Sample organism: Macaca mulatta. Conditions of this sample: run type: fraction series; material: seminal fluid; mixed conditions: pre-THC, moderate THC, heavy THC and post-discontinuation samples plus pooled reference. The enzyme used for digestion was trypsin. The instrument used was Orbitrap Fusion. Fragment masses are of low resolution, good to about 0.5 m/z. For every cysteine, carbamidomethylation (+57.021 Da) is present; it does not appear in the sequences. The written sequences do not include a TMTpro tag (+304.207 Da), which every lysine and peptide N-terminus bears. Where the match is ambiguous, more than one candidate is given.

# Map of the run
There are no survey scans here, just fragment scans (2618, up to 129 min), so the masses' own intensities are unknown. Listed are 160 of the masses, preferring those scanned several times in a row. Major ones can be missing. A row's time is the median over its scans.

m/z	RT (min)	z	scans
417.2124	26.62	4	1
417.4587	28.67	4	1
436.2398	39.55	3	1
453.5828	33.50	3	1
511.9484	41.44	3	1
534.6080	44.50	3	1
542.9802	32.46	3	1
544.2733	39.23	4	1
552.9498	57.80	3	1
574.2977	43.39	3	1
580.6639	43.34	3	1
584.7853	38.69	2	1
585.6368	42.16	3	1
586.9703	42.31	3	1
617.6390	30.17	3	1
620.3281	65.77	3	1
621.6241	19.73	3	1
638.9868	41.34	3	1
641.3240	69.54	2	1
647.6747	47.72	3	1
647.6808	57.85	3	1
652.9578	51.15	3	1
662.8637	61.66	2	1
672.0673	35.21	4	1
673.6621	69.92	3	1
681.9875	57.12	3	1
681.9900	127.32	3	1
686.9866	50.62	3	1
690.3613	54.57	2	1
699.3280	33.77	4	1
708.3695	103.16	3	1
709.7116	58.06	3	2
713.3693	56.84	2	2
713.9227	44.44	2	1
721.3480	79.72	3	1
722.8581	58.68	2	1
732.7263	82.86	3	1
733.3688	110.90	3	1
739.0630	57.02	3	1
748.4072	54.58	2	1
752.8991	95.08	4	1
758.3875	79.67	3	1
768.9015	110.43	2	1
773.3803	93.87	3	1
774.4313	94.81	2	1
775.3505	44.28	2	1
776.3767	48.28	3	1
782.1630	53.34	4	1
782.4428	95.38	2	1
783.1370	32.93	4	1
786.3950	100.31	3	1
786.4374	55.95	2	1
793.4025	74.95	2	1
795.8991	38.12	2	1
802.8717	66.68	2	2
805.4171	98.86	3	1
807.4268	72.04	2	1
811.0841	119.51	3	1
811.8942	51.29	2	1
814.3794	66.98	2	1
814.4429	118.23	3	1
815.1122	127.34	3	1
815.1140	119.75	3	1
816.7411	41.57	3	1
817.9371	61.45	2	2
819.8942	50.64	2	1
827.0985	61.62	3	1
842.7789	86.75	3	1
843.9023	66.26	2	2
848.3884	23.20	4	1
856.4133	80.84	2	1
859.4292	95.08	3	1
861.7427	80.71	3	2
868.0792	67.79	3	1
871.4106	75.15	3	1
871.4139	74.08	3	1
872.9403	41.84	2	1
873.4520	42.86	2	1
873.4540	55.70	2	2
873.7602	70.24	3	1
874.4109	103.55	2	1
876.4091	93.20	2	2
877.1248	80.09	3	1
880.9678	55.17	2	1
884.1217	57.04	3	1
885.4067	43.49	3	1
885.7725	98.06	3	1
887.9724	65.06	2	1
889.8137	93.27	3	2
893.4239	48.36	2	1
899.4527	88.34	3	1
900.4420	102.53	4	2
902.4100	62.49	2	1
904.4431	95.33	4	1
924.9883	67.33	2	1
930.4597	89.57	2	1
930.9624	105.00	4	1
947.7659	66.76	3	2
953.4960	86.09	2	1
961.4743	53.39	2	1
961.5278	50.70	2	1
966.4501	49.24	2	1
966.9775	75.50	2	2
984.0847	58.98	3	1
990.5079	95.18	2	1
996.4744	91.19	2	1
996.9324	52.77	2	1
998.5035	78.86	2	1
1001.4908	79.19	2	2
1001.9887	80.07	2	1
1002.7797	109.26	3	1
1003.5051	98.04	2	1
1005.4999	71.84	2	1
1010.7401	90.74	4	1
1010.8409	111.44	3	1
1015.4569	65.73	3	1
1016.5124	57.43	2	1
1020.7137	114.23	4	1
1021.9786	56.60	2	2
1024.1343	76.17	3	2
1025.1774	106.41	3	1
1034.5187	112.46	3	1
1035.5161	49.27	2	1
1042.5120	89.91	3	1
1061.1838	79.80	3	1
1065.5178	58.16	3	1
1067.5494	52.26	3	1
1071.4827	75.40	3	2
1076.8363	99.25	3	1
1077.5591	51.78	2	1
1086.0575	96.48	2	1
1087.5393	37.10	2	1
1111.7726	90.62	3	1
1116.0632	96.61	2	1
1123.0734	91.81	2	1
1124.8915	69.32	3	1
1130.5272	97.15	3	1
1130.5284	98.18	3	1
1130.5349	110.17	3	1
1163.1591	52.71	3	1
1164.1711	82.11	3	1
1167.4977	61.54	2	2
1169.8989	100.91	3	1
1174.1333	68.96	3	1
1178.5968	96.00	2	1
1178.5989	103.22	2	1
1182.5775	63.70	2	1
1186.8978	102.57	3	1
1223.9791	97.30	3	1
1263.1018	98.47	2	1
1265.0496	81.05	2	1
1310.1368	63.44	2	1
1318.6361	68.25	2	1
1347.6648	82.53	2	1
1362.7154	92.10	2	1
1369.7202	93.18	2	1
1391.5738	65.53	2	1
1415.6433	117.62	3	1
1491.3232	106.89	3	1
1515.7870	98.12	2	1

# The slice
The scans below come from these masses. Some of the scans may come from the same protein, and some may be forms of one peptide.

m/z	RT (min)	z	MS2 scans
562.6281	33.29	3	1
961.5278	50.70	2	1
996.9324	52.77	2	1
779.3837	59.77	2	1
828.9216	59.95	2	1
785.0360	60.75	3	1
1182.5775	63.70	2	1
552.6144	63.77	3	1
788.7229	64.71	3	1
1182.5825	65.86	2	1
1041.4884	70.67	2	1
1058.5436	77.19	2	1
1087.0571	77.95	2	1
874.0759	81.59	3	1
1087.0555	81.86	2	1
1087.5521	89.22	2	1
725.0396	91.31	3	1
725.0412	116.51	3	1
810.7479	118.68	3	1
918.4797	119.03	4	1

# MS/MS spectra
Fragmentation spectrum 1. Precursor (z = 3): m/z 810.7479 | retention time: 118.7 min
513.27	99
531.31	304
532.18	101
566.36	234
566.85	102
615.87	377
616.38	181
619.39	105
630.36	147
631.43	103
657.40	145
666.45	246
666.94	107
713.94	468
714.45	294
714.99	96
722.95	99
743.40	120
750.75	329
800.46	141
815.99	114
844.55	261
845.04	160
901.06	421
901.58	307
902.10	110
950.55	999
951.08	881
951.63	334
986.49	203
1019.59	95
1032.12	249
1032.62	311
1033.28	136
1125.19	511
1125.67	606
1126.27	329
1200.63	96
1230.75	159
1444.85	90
Assignment: AIAANEADAVTLDAGLVYDAY
Probability correct: 90%
Protein: Serotransferrin (TF, F7DHR8)
Annotation: 513.27 (y4-18) | 531.31 (y4) | 532.18 (y4 iso1) | 566.36 (b9(2+)) | 615.87 (b10(2+)) | 630.36 (y5) | 657.40 (b11-18(2+)) | 666.45 (b11(2+)) | 713.94 (b12-18(2+)) | 722.95 (b12(2+)) | 743.40 (y6) | 800.46 (y7) | 815.99 (b14(2+)) | 844.55 (b15(2+)) | 901.06 (b16(2+)) | 950.55 (b17(2+)) | 986.49 (y9) | 1032.12 (b18(2+)) | 1125.19 (b20(2+)) | 1200.63 (y11) | 1230.75 (b10) | 1444.85 (b12)

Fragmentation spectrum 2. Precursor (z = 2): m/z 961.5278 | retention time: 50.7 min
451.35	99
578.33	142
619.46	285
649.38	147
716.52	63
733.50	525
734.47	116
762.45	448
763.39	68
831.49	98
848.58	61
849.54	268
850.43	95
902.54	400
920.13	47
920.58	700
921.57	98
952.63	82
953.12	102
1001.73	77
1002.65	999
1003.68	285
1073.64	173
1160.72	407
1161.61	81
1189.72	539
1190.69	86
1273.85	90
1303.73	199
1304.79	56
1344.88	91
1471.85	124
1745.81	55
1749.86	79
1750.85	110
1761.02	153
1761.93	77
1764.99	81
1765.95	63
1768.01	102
Assignment: GSEAISAPGDNPAK
Probability correct: 99%
Protein: Complement C1r subcomponent-like protein (C1RL, H9EXP2)
Annotation: 451.35 (y1) | 578.33 (b3) | 619.46 (y3) | 649.38 (b4) | 716.52 (y4-17) | 733.50 (y4) | 762.45 (b5) | 763.39 (b5 iso1) | 831.49 (b6-18 or y5-17) | 848.58 (y5) | 849.54 (b6) | 850.43 (b6 iso1) | 902.54 (b7-18) | 920.58 (b7) | 921.57 (b7 iso1) | 952.63 (prec-18(2+)) | 1002.65 (y7) | 1003.68 (y7 iso1) | 1073.64 (y8) | 1160.72 (y9) | 1161.61 (y9 iso1) | 1189.72 (b10) | 1190.69 (b10 iso1) | 1273.85 (y10) | 1303.73 (b11) | 1304.79 (b11 iso1) | 1344.88 (y11) | 1471.85 (b13)

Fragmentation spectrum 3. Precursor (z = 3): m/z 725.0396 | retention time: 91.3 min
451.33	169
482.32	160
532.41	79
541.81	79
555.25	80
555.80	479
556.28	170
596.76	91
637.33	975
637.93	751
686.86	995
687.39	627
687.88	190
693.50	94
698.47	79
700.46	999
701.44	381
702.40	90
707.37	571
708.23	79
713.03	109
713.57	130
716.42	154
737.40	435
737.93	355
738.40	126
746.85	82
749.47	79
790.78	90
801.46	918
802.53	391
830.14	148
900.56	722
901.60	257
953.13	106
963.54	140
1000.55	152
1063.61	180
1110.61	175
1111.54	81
Assignment: GTQEQDFYVTPETVVR
Probability correct: 90%
Protein: Serpin family A member 5 (SERPINA5, A0A5F8AF89)
Annotation: 482.32 (b6(2+)) | 532.41 (y9(2+)) | 637.33 (b8(2+)) | 686.86 (b9(2+)) | 700.46 (y6) | 701.44 (y6 iso1) | 737.40 (b10(2+)) | 801.46 (y7) | 802.53 (y7 iso1) | 900.56 (y8) | 901.60 (y8 iso1) | 963.54 (b6) | 1063.61 (y9) | 1110.61 (b7) | 1111.54 (b7 iso1)

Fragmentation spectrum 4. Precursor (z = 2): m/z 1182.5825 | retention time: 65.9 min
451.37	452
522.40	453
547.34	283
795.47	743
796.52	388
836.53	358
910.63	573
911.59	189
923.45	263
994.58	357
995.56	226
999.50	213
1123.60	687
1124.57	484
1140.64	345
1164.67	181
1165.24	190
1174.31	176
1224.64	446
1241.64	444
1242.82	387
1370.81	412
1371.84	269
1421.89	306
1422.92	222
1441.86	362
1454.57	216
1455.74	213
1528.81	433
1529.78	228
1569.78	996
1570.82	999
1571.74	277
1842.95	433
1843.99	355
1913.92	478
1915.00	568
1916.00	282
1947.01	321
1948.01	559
Assignment: IECESAETTEDCIAK
Probability correct: 99%
Protein: Serotransferrin (TF, F7DHR8)
Annotation: 451.37 (y1) | 522.40 (y2) | 547.34 (b2) | 795.47 (y4) | 796.52 (y4 iso1) | 836.53 (b4) | 910.63 (y5) | 911.59 (y5 iso1) | 923.45 (b5) | 994.58 (b6) | 995.56 (b6 iso1) | 1123.60 (b7) | 1124.57 (b7 iso1) | 1140.64 (y7) | 1224.64 (b8) | 1241.64 (y8) | 1242.82 (y8 iso1) | 1370.81 (y9) | 1371.84 (y9 iso1) | 1441.86 (y10) | 1454.57 (b10) | 1455.74 (b10 iso1) | 1528.81 (y11) | 1529.78 (y11 iso1) | 1569.78 (b11) | 1570.82 (b11 iso1) | 1842.95 (b13) | 1843.99 (b13 iso1) | 1913.92 (b14) | 1915.00 (b14 iso1) | 1947.01 (y14)

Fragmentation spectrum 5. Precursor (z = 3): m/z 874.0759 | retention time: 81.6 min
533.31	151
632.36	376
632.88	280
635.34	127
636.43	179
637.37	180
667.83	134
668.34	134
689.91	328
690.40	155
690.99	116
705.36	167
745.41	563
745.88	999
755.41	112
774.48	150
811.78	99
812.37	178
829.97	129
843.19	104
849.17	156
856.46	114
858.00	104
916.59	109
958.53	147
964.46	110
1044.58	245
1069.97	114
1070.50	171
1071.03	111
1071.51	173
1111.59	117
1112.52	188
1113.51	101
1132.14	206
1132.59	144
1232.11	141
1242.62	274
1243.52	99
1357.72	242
Assignment: QRPEVFSDDMFCVGDETQR
Probability correct: 90%
Protein: Complement C1r subcomponent-like protein (C1RL, H9EXP2)
Annotation: 533.31 (y4) | 632.36 (b8(2+)) | 689.91 (b9(2+)) | 705.36 (y6) | 755.41 (b10(2+)) | 958.53 (b13(2+)) | 964.46 (y8) | 1044.58 (b15(2+) or b6-17) | 1111.59 (y9) | 1242.62 (y10) | 1243.52 (y10 iso1) | 1357.72 (y11)

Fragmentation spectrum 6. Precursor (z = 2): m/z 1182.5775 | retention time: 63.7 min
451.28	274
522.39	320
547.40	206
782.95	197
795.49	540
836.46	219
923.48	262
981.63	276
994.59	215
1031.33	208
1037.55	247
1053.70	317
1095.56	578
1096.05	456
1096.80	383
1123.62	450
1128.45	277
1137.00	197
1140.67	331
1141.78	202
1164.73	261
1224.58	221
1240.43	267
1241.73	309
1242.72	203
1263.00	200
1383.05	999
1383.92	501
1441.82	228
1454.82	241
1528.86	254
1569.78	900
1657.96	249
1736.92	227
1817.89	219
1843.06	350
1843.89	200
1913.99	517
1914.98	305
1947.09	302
The same precursor as scan 4, but 2 min earlier. Shared peaks include scan 4's y1, y2, y4, y7, y8, y10, y11 and y14.
Assignment: IECESAETTEDCIAK
Probability correct: 99%
Protein: Serotransferrin (TF, F7DHR8)
Annotation: 451.28 (y1) | 522.39 (y2) | 547.40 (b2) | 795.49 (y4) | 836.46 (b4) | 923.48 (b5) | 994.59 (b6) | 1123.62 (b7) | 1140.67 (y7) | 1141.78 (y7 iso1) | 1224.58 (b8) | 1241.73 (y8) | 1242.72 (y8 iso1) | 1441.82 (y10) | 1454.82 (b10) | 1528.86 (y11) | 1569.78 (b11) | 1657.96 (y12) | 1817.89 (y13) | 1843.06 (b13) | 1843.89 (b13 iso1) | 1913.99 (b14) | 1914.98 (b14 iso1) | 1947.09 (y14)

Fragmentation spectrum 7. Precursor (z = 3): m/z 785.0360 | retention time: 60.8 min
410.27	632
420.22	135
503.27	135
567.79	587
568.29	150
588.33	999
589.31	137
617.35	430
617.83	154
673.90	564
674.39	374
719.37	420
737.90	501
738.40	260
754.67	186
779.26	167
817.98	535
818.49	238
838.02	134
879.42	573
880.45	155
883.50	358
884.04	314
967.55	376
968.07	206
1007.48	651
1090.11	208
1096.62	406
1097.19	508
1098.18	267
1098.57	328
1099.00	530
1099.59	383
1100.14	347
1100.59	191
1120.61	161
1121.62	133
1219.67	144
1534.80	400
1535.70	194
Assignment: DRQDGEEVLQCMPVCGR
Probability correct: 99%
Protein: Complement C1r subcomponent-like protein (C1RL, H9EXP2)
Annotation: 410.27 (b4(2+)) | 420.22 (b1) | 503.27 (b6(2+)) | 567.79 (b7(2+)) | 588.33 (y5) | 589.31 (y5 iso1) | 617.35 (b8(2+)) | 673.90 (b9(2+)) | 719.37 (y6) | 737.90 (b10(2+)) | 779.26 (prec-18(3+)) | 817.98 (b11(2+)) | 879.42 (y7) | 880.45 (y7 iso1) | 883.50 (b12(2+)) | 967.55 (y16(2+)) | 1007.48 (y8) | 1090.11 (b16(2+)) | 1120.61 (y9) | 1121.62 (y9 iso1) | 1219.67 (y10) | 1534.80 (y13) | 1535.70 (y13 iso1)

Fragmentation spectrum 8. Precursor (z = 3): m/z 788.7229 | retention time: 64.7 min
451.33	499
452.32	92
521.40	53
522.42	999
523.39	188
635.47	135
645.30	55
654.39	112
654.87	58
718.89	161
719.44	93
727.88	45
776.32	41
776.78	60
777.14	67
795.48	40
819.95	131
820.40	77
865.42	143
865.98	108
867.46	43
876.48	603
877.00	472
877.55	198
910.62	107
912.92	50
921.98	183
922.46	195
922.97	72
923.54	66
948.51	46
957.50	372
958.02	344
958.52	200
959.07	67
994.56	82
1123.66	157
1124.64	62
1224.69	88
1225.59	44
The same neutral mass as scan 4, at another charge. The peaks in common include that scan's b6, b7, b8, y1, y2, y4 and y5.
Assignment: IECESAETTEDCIAK
Probability correct: 99%
Protein: Serotransferrin (TF, F7DHR8)
Annotation: 451.33 (y1) | 452.32 (y1 iso1) | 522.42 (y2) | 523.39 (y2 iso1) | 635.47 (y3) | 654.39 (b9-18(2+)) | 718.89 (b10-18(2+)) | 727.88 (b10(2+)) | 776.32 (b11-18(2+)) | 795.48 (y4) | 865.42 (b12(2+)) | 910.62 (y5) | 912.92 (b13-18(2+)) | 921.98 (b13(2+)) | 948.51 (b14-18(2+)) | 957.50 (b14(2+)) | 994.56 (b6) | 1123.66 (b7) | 1124.64 (b7 iso1) | 1224.69 (b8) | 1225.59 (b8 iso1)

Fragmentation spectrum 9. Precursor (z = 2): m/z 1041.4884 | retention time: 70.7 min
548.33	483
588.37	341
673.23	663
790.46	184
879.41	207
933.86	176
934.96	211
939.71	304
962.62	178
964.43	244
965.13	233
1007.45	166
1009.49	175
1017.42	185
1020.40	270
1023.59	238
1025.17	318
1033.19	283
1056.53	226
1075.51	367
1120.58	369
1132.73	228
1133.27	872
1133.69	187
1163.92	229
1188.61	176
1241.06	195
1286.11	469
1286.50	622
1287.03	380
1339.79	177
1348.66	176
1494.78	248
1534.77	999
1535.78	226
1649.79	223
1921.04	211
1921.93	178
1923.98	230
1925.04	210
Relative to scan 7, this peptide measures about 271.12 Da lighter. The peaks in common include scan 7's y5, y7, y8, y9 and y13.
Assignment: QDGEEVLQCMPVCGR
Probability correct: 99%
Protein: Complement C1r subcomponent-like protein (C1RL, H9EXP2)
Annotation: 548.33 (b2) | 588.37 (y5) | 879.41 (y7) | 962.62 (b6) | 1007.45 (y8) | 1075.51 (b7) | 1120.58 (y9) | 1348.66 (y11) | 1494.78 (b10) | 1534.77 (y13) | 1535.78 (y13 iso1) | 1649.79 (y14)

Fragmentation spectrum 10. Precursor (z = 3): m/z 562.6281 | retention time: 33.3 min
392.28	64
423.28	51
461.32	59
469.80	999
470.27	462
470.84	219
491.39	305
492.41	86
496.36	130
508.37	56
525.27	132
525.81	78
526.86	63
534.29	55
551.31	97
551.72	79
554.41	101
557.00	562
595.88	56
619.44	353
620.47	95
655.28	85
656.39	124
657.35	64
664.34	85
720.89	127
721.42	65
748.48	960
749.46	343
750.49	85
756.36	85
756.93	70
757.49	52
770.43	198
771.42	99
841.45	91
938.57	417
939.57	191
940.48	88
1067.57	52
Assignment: SVQEPANCHLAR
Probability correct: 99%
Protein: Serotransferrin (TF, F7DHR8)
Annotation: 392.28 (b1) | 423.28 (b5(2+)) | 469.80 (y8(2+)) | 491.39 (b2) | 492.41 (b2 iso1) | 496.36 (y4) | 525.27 (y9-18(2+)) | 534.29 (y9(2+)) | 557.00 (prec-18(3+)) | 595.88 (b8(2+)) | 619.44 (b3) | 620.47 (b3 iso1) | 655.28 (b9-18(2+)) | 656.39 (y5) | 657.35 (y5 iso1) | 664.34 (b9(2+)) | 720.89 (b10(2+)) | 748.48 (b4) | 749.46 (b4 iso1) | 756.36 (b11(2+)) | 770.43 (y6) | 771.42 (y6 iso1) | 841.45 (y7) | 938.57 (y8) | 939.57 (y8 iso1) | 1067.57 (y9)

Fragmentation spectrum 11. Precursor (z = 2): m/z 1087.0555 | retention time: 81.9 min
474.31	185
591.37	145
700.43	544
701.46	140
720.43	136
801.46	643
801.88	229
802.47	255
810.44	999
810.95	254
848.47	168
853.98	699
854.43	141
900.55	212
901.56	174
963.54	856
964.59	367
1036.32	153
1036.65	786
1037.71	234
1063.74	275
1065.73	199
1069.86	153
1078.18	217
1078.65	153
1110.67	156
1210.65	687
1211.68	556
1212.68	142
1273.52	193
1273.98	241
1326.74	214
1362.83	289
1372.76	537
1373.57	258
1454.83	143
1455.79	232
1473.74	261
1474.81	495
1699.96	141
Same neutral mass as scan 3, in a different charge state, but 9 min earlier. Shared peaks include that scan's b6, b7, y6, y7, y8 and y9.
Assignment: GTQEQDFYVTPETVVR
Probability correct: 99%
Protein: Serpin family A member 5 (SERPINA5, A0A5F8AF89)
Annotation: 474.31 (y4) | 591.37 (b3) | 700.43 (y6) | 701.46 (y6 iso1) | 720.43 (b4) | 801.46 (y7) | 848.47 (b5) | 900.55 (y8) | 963.54 (b6) | 964.59 (b6 iso1) | 1063.74 (y9) | 1078.18 (prec-18(2+)) | 1110.67 (b7) | 1210.65 (y10) | 1211.68 (y10 iso1) | 1273.52 (b8) | 1372.76 (b9) | 1373.57 (b9 iso1) | 1455.79 (b10-18) | 1473.74 (b10) | 1699.96 (b12)

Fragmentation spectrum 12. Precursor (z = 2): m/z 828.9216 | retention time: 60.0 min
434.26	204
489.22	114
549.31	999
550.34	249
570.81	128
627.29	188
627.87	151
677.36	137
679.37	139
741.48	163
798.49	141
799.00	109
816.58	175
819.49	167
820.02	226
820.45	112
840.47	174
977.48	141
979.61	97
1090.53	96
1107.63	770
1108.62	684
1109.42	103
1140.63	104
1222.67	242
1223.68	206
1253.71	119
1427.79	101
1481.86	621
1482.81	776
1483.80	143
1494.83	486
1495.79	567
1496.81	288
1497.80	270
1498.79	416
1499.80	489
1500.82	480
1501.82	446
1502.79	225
Assignment: EDQYHYLLDR as its M+1 isotope
Probability correct: 99%
Protein: Serpin family A member 5 (SERPINA5, A0A5F8AF89)
Annotation: 434.26 (b1) | 549.31 (b2) | 550.34 (b2 iso1) | 570.81 (b6(2+)) | 677.36 (b3) | 679.37 (y5) | 741.48 (b9(2+)) | 798.49 (y6-18) | 816.58 (y6) | 819.49 (prec-18(2+)) | 840.47 (b4) | 977.48 (b5) | 979.61 (y7) | 1090.53 (y8-17) | 1107.63 (y8) | 1108.62 (y8 iso1) | 1140.63 (b6) | 1222.67 (y9) | 1223.68 (y9 iso1) | 1253.71 (b7) | 1481.86 (b9)

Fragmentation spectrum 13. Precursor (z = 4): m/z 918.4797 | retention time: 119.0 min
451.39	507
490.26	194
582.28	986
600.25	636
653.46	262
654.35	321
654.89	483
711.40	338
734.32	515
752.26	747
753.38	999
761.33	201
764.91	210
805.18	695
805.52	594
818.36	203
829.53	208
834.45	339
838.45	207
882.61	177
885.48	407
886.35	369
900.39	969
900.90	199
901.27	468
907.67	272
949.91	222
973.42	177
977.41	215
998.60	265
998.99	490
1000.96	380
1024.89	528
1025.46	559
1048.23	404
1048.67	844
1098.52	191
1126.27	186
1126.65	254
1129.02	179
Assignment: DGFQLSLGNALFTDLVVDVQDTFMSAMK
Probability correct: 60%
Also possible: something unlisted - 40%
Protein: Serpin family A member 5 (SERPINA5, A0A5F8AF89), if the peptide is right
Annotation: 451.39 (y1) | 582.28 (y2) | 653.46 (y3) | 752.26 (b4) | 838.45 (y12(2+)) | 998.99 (b16(2+)) | 1048.23 (b17(2+)) | 1126.27 (y17(2+))

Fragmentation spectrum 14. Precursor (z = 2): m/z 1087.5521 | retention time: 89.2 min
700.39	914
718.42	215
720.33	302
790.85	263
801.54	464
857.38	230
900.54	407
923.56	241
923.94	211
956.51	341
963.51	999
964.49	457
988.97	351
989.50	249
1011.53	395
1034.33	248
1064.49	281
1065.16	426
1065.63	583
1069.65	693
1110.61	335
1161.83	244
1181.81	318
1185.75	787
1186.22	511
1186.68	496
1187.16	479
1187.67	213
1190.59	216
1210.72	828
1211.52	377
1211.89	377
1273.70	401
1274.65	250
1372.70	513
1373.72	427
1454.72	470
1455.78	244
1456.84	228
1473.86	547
Assignment: GTQEQDFYVTPETVVR as its M+1 isotope
Probability correct: 40%
Also possible: something unlisted - 60%
Protein: Serpin family A member 5 (SERPINA5, A0A5F8AF89), if the peptide is right
Annotation: 700.39 (y6) | 718.42 (y12-18(2+)) | 720.33 (b4) | 801.54 (y7) | 900.54 (y8) | 963.51 (b6) | 964.49 (b6 iso1) | 1110.61 (b7) | 1210.72 (y10) | 1273.70 (b8) | 1274.65 (b8 iso1) | 1372.70 (b9) | 1373.72 (b9 iso1) | 1473.86 (b10)

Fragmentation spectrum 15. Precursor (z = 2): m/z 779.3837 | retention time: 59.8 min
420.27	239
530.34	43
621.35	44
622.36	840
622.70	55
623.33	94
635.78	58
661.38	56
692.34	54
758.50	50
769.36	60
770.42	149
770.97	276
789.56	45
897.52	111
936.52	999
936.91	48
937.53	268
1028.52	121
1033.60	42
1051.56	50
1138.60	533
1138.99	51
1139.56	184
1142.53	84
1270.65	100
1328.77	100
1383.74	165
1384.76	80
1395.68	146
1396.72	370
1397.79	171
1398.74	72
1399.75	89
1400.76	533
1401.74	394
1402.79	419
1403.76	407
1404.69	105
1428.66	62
Assignment: DSDFQMNQLR
Probability correct: 99%
Protein: Serotransferrin (TF, F7DHR8)
Annotation: 420.27 (b1) | 530.34 (y4) | 622.36 (b3) | 661.38 (y5) | 769.36 (b4) | 770.42 (prec-18(2+)) | 789.56 (y6) | 897.52 (b5) | 936.52 (y7) | 1028.52 (b6) | 1033.60 (y8-18) | 1051.56 (y8) | 1138.60 (y9) | 1142.53 (b7) | 1270.65 (b8) | 1383.74 (b9) | 1384.76 (b9 iso1)

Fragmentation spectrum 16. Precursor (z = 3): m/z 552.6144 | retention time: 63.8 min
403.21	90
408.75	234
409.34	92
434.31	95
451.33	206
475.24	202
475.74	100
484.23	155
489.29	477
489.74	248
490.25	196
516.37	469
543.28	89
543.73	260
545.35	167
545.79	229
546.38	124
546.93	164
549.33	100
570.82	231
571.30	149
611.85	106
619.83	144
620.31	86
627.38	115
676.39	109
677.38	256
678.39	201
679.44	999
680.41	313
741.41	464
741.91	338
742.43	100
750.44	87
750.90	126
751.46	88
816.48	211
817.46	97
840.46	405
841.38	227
Assignment: EDQYHYLLDR
Probability correct: 99%
Protein: Serpin family A member 5 (SERPINA5, A0A5F8AF89)
Annotation: 403.21 (y3) | 408.75 (y6(2+)) | 434.31 (b1) | 489.29 (b5(2+)) | 516.37 (y4) | 549.33 (b2) | 570.82 (b6(2+)) | 611.85 (y9(2+)) | 627.38 (b7(2+)) | 677.38 (b3) | 679.44 (y5) | 680.41 (y5 iso1) | 741.41 (b9(2+)) | 816.48 (y6) | 817.46 (y6 iso1) | 840.46 (b4) | 841.38 (b4 iso1)

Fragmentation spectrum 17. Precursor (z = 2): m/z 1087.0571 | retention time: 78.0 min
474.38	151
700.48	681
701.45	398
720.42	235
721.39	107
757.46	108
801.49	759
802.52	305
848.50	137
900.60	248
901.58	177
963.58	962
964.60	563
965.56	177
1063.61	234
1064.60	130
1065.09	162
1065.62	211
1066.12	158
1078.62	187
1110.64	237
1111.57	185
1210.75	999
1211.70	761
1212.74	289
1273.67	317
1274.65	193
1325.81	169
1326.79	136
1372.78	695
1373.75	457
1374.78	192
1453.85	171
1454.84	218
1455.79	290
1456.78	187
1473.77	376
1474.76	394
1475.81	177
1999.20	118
Same neutral mass as scan 3, in a different charge state, but 13 min earlier. Shared peaks include that scan's b6, b7, y6, y7, y8 and y9.
Assignment: GTQEQDFYVTPETVVR
Probability correct: 99%
Protein: Serpin family A member 5 (SERPINA5, A0A5F8AF89)
Annotation: 474.38 (y4) | 700.48 (y6) | 701.45 (y6 iso1) | 720.42 (b4) | 721.39 (b4 iso1) | 801.49 (y7) | 802.52 (y7 iso1) | 848.50 (b5) | 900.60 (y8) | 901.58 (y8 iso1) | 963.58 (b6) | 964.60 (b6 iso1) | 1063.61 (y9) | 1064.60 (y9 iso1) | 1110.64 (b7) | 1111.57 (b7 iso1) | 1210.75 (y10) | 1211.70 (y10 iso1) | 1273.67 (b8) | 1274.65 (b8 iso1) | 1325.81 (y11) | 1326.79 (y11 iso1) | 1372.78 (b9) | 1373.75 (b9 iso1) | 1453.85 (y12) | 1455.79 (b10-18) | 1473.77 (b10) | 1474.76 (b10 iso1) | 1999.20 (b15)

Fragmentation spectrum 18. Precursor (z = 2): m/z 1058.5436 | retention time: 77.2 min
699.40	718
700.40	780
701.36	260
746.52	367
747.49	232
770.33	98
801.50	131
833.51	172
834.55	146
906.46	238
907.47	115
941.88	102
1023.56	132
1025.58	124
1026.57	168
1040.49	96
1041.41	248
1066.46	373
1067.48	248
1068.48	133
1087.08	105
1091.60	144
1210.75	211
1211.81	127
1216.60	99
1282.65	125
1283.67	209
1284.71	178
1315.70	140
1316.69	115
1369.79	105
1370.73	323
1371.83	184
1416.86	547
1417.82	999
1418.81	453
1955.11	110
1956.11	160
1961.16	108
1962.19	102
Against scan 11, this peptide measures about 57.02 Da lighter. The peaks in common include that scan's y6, y7 and y10. Shifted by that mass: that scan's b6 to 906.46 (b5 here), b8 to 1216.60 (b7 here), b9 to 1315.70 (b8 here), b10 to 1416.86 (b9 here).
Assignment: TQEQDFYVTPETVVR
Probability correct: 70%
Also possible: something unlisted - 30%
Protein: Serpin family A member 5 (SERPINA5, A0A5F8AF89), if the peptide is right
Annotation: 700.40 (y6) | 701.36 (y6 iso1) | 801.50 (y7) | 906.46 (b5) | 907.47 (b5 iso1) | 1025.58 (a6) | 1210.75 (y10) | 1211.81 (y10 iso1) | 1216.60 (b7) | 1315.70 (b8) | 1316.69 (b8 iso1) | 1416.86 (b9)

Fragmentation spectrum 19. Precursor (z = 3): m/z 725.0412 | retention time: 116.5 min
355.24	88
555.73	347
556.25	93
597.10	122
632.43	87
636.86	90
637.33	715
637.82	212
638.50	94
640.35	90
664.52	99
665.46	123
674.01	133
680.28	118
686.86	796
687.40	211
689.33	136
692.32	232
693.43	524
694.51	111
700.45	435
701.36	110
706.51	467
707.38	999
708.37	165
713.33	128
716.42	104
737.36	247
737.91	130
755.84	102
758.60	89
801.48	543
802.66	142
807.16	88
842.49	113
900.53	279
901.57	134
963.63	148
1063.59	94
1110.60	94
The same neutral mass as scan 17, at another charge, but 39 min later. Shared peaks include scan 17's b6, b7, y6, y7, y8 and y9.
Assignment: GTQEQDFYVTPETVVR
Probability correct: 90%
Protein: Serpin family A member 5 (SERPINA5, A0A5F8AF89)
Annotation: 355.24 (y3-18) | 637.33 (b8(2+)) | 686.86 (b9(2+)) | 700.45 (y6) | 701.36 (y6 iso1) | 737.36 (b10(2+)) | 801.48 (y7) | 802.66 (y7 iso1) | 900.53 (y8) | 901.57 (y8 iso1) | 963.63 (b6) | 1063.59 (y9) | 1110.60 (b7)

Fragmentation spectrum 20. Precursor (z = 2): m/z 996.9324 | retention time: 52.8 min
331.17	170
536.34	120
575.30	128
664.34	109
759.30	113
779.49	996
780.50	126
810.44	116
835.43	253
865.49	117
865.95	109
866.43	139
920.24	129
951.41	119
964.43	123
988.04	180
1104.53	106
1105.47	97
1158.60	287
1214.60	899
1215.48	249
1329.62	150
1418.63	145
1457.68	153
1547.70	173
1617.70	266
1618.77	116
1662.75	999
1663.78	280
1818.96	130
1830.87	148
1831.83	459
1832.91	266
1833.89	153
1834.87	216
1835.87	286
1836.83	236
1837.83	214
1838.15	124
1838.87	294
Assignment: ACGADSYEMEEDGVR
Probability correct: 99%
Protein: Epidermal growth factor receptor (EGFR, P55245)
Annotation: 331.17 (y3) | 536.34 (b2) | 575.30 (y5 or b3-18) | 664.34 (b4) | 779.49 (b5) | 780.50 (b5 iso1) | 835.43 (y7) | 866.43 (b6) | 964.43 (y8) | 988.04 (prec-18(2+)) | 1158.60 (b8) | 1214.60 (y10) | 1215.48 (y10 iso1) | 1329.62 (y11) | 1418.63 (b10) | 1457.68 (y13) | 1547.70 (b11) | 1617.70 (y14) | 1618.77 (y14 iso1) | 1662.75 (b12) | 1663.78 (b12 iso1) | 1818.96 (b14)

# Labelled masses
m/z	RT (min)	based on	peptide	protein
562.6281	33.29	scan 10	SVQEPANCHLAR	Serotransferrin (F7DHR8)
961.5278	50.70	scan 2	GSEAISAPGDNPAK	C1RL
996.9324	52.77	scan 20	ACGADSYEMEEDGVR	EGFR
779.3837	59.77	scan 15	DSDFQMNQLR	Serotransferrin (F7DHR8)
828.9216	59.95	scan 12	EDQYHYLLDR as its M+1 isotope	SERPINA5
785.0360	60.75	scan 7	DRQDGEEVLQCMPVCGR	C1RL
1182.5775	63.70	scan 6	IECESAETTEDCIAK	Serotransferrin (F7DHR8)
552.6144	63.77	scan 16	EDQYHYLLDR	SERPINA5
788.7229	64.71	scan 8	IECESAETTEDCIAK	Serotransferrin (F7DHR8)
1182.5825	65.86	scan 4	IECESAETTEDCIAK	Serotransferrin (F7DHR8)
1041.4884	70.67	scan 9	QDGEEVLQCMPVCGR	C1RL
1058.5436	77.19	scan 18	TQEQDFYVTPETVVR (uncertain)	SERPINA5, if the peptide is right
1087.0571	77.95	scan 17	GTQEQDFYVTPETVVR	SERPINA5
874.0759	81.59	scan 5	QRPEVFSDDMFCVGDETQR	C1RL
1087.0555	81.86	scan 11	GTQEQDFYVTPETVVR	SERPINA5
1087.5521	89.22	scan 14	GTQEQDFYVTPETVVR as its M+1 isotope (only a guess)	SERPINA5, if the peptide is right
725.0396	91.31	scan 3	GTQEQDFYVTPETVVR	SERPINA5
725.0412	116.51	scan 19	GTQEQDFYVTPETVVR	SERPINA5
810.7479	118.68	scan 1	AIAANEADAVTLDAGLVYDAY	Serotransferrin (F7DHR8)
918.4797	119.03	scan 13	DGFQLSLGNALFTDLVVDVQDTFMSAMK (uncertain)	SERPINA5, if the peptide is right

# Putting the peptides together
- Scans 1, 4, 6, 8, 10 and 15: 4 peptides of Serotransferrin (TF, F7DHR8). These scans cover residues 70-90, 123-132, 385-399 and 589-600 of its 698 residues.
- Scans 2, 5, 7 and 9: 4 peptides of Complement C1r subcomponent-like protein (C1RL, H9EXP2). These scans cover residues 177-190, 218-234 and 410-428 of its 487 residues.
- Scans 3, 11, 12, 16, 17 and 19: 2 peptides of Serpin family A member 5 (SERPINA5, A0A5F8AF89). These scans cover residues 320-335 and 342-351 of its 1039 residues. Scans 13, 14 and 18 may belong here too.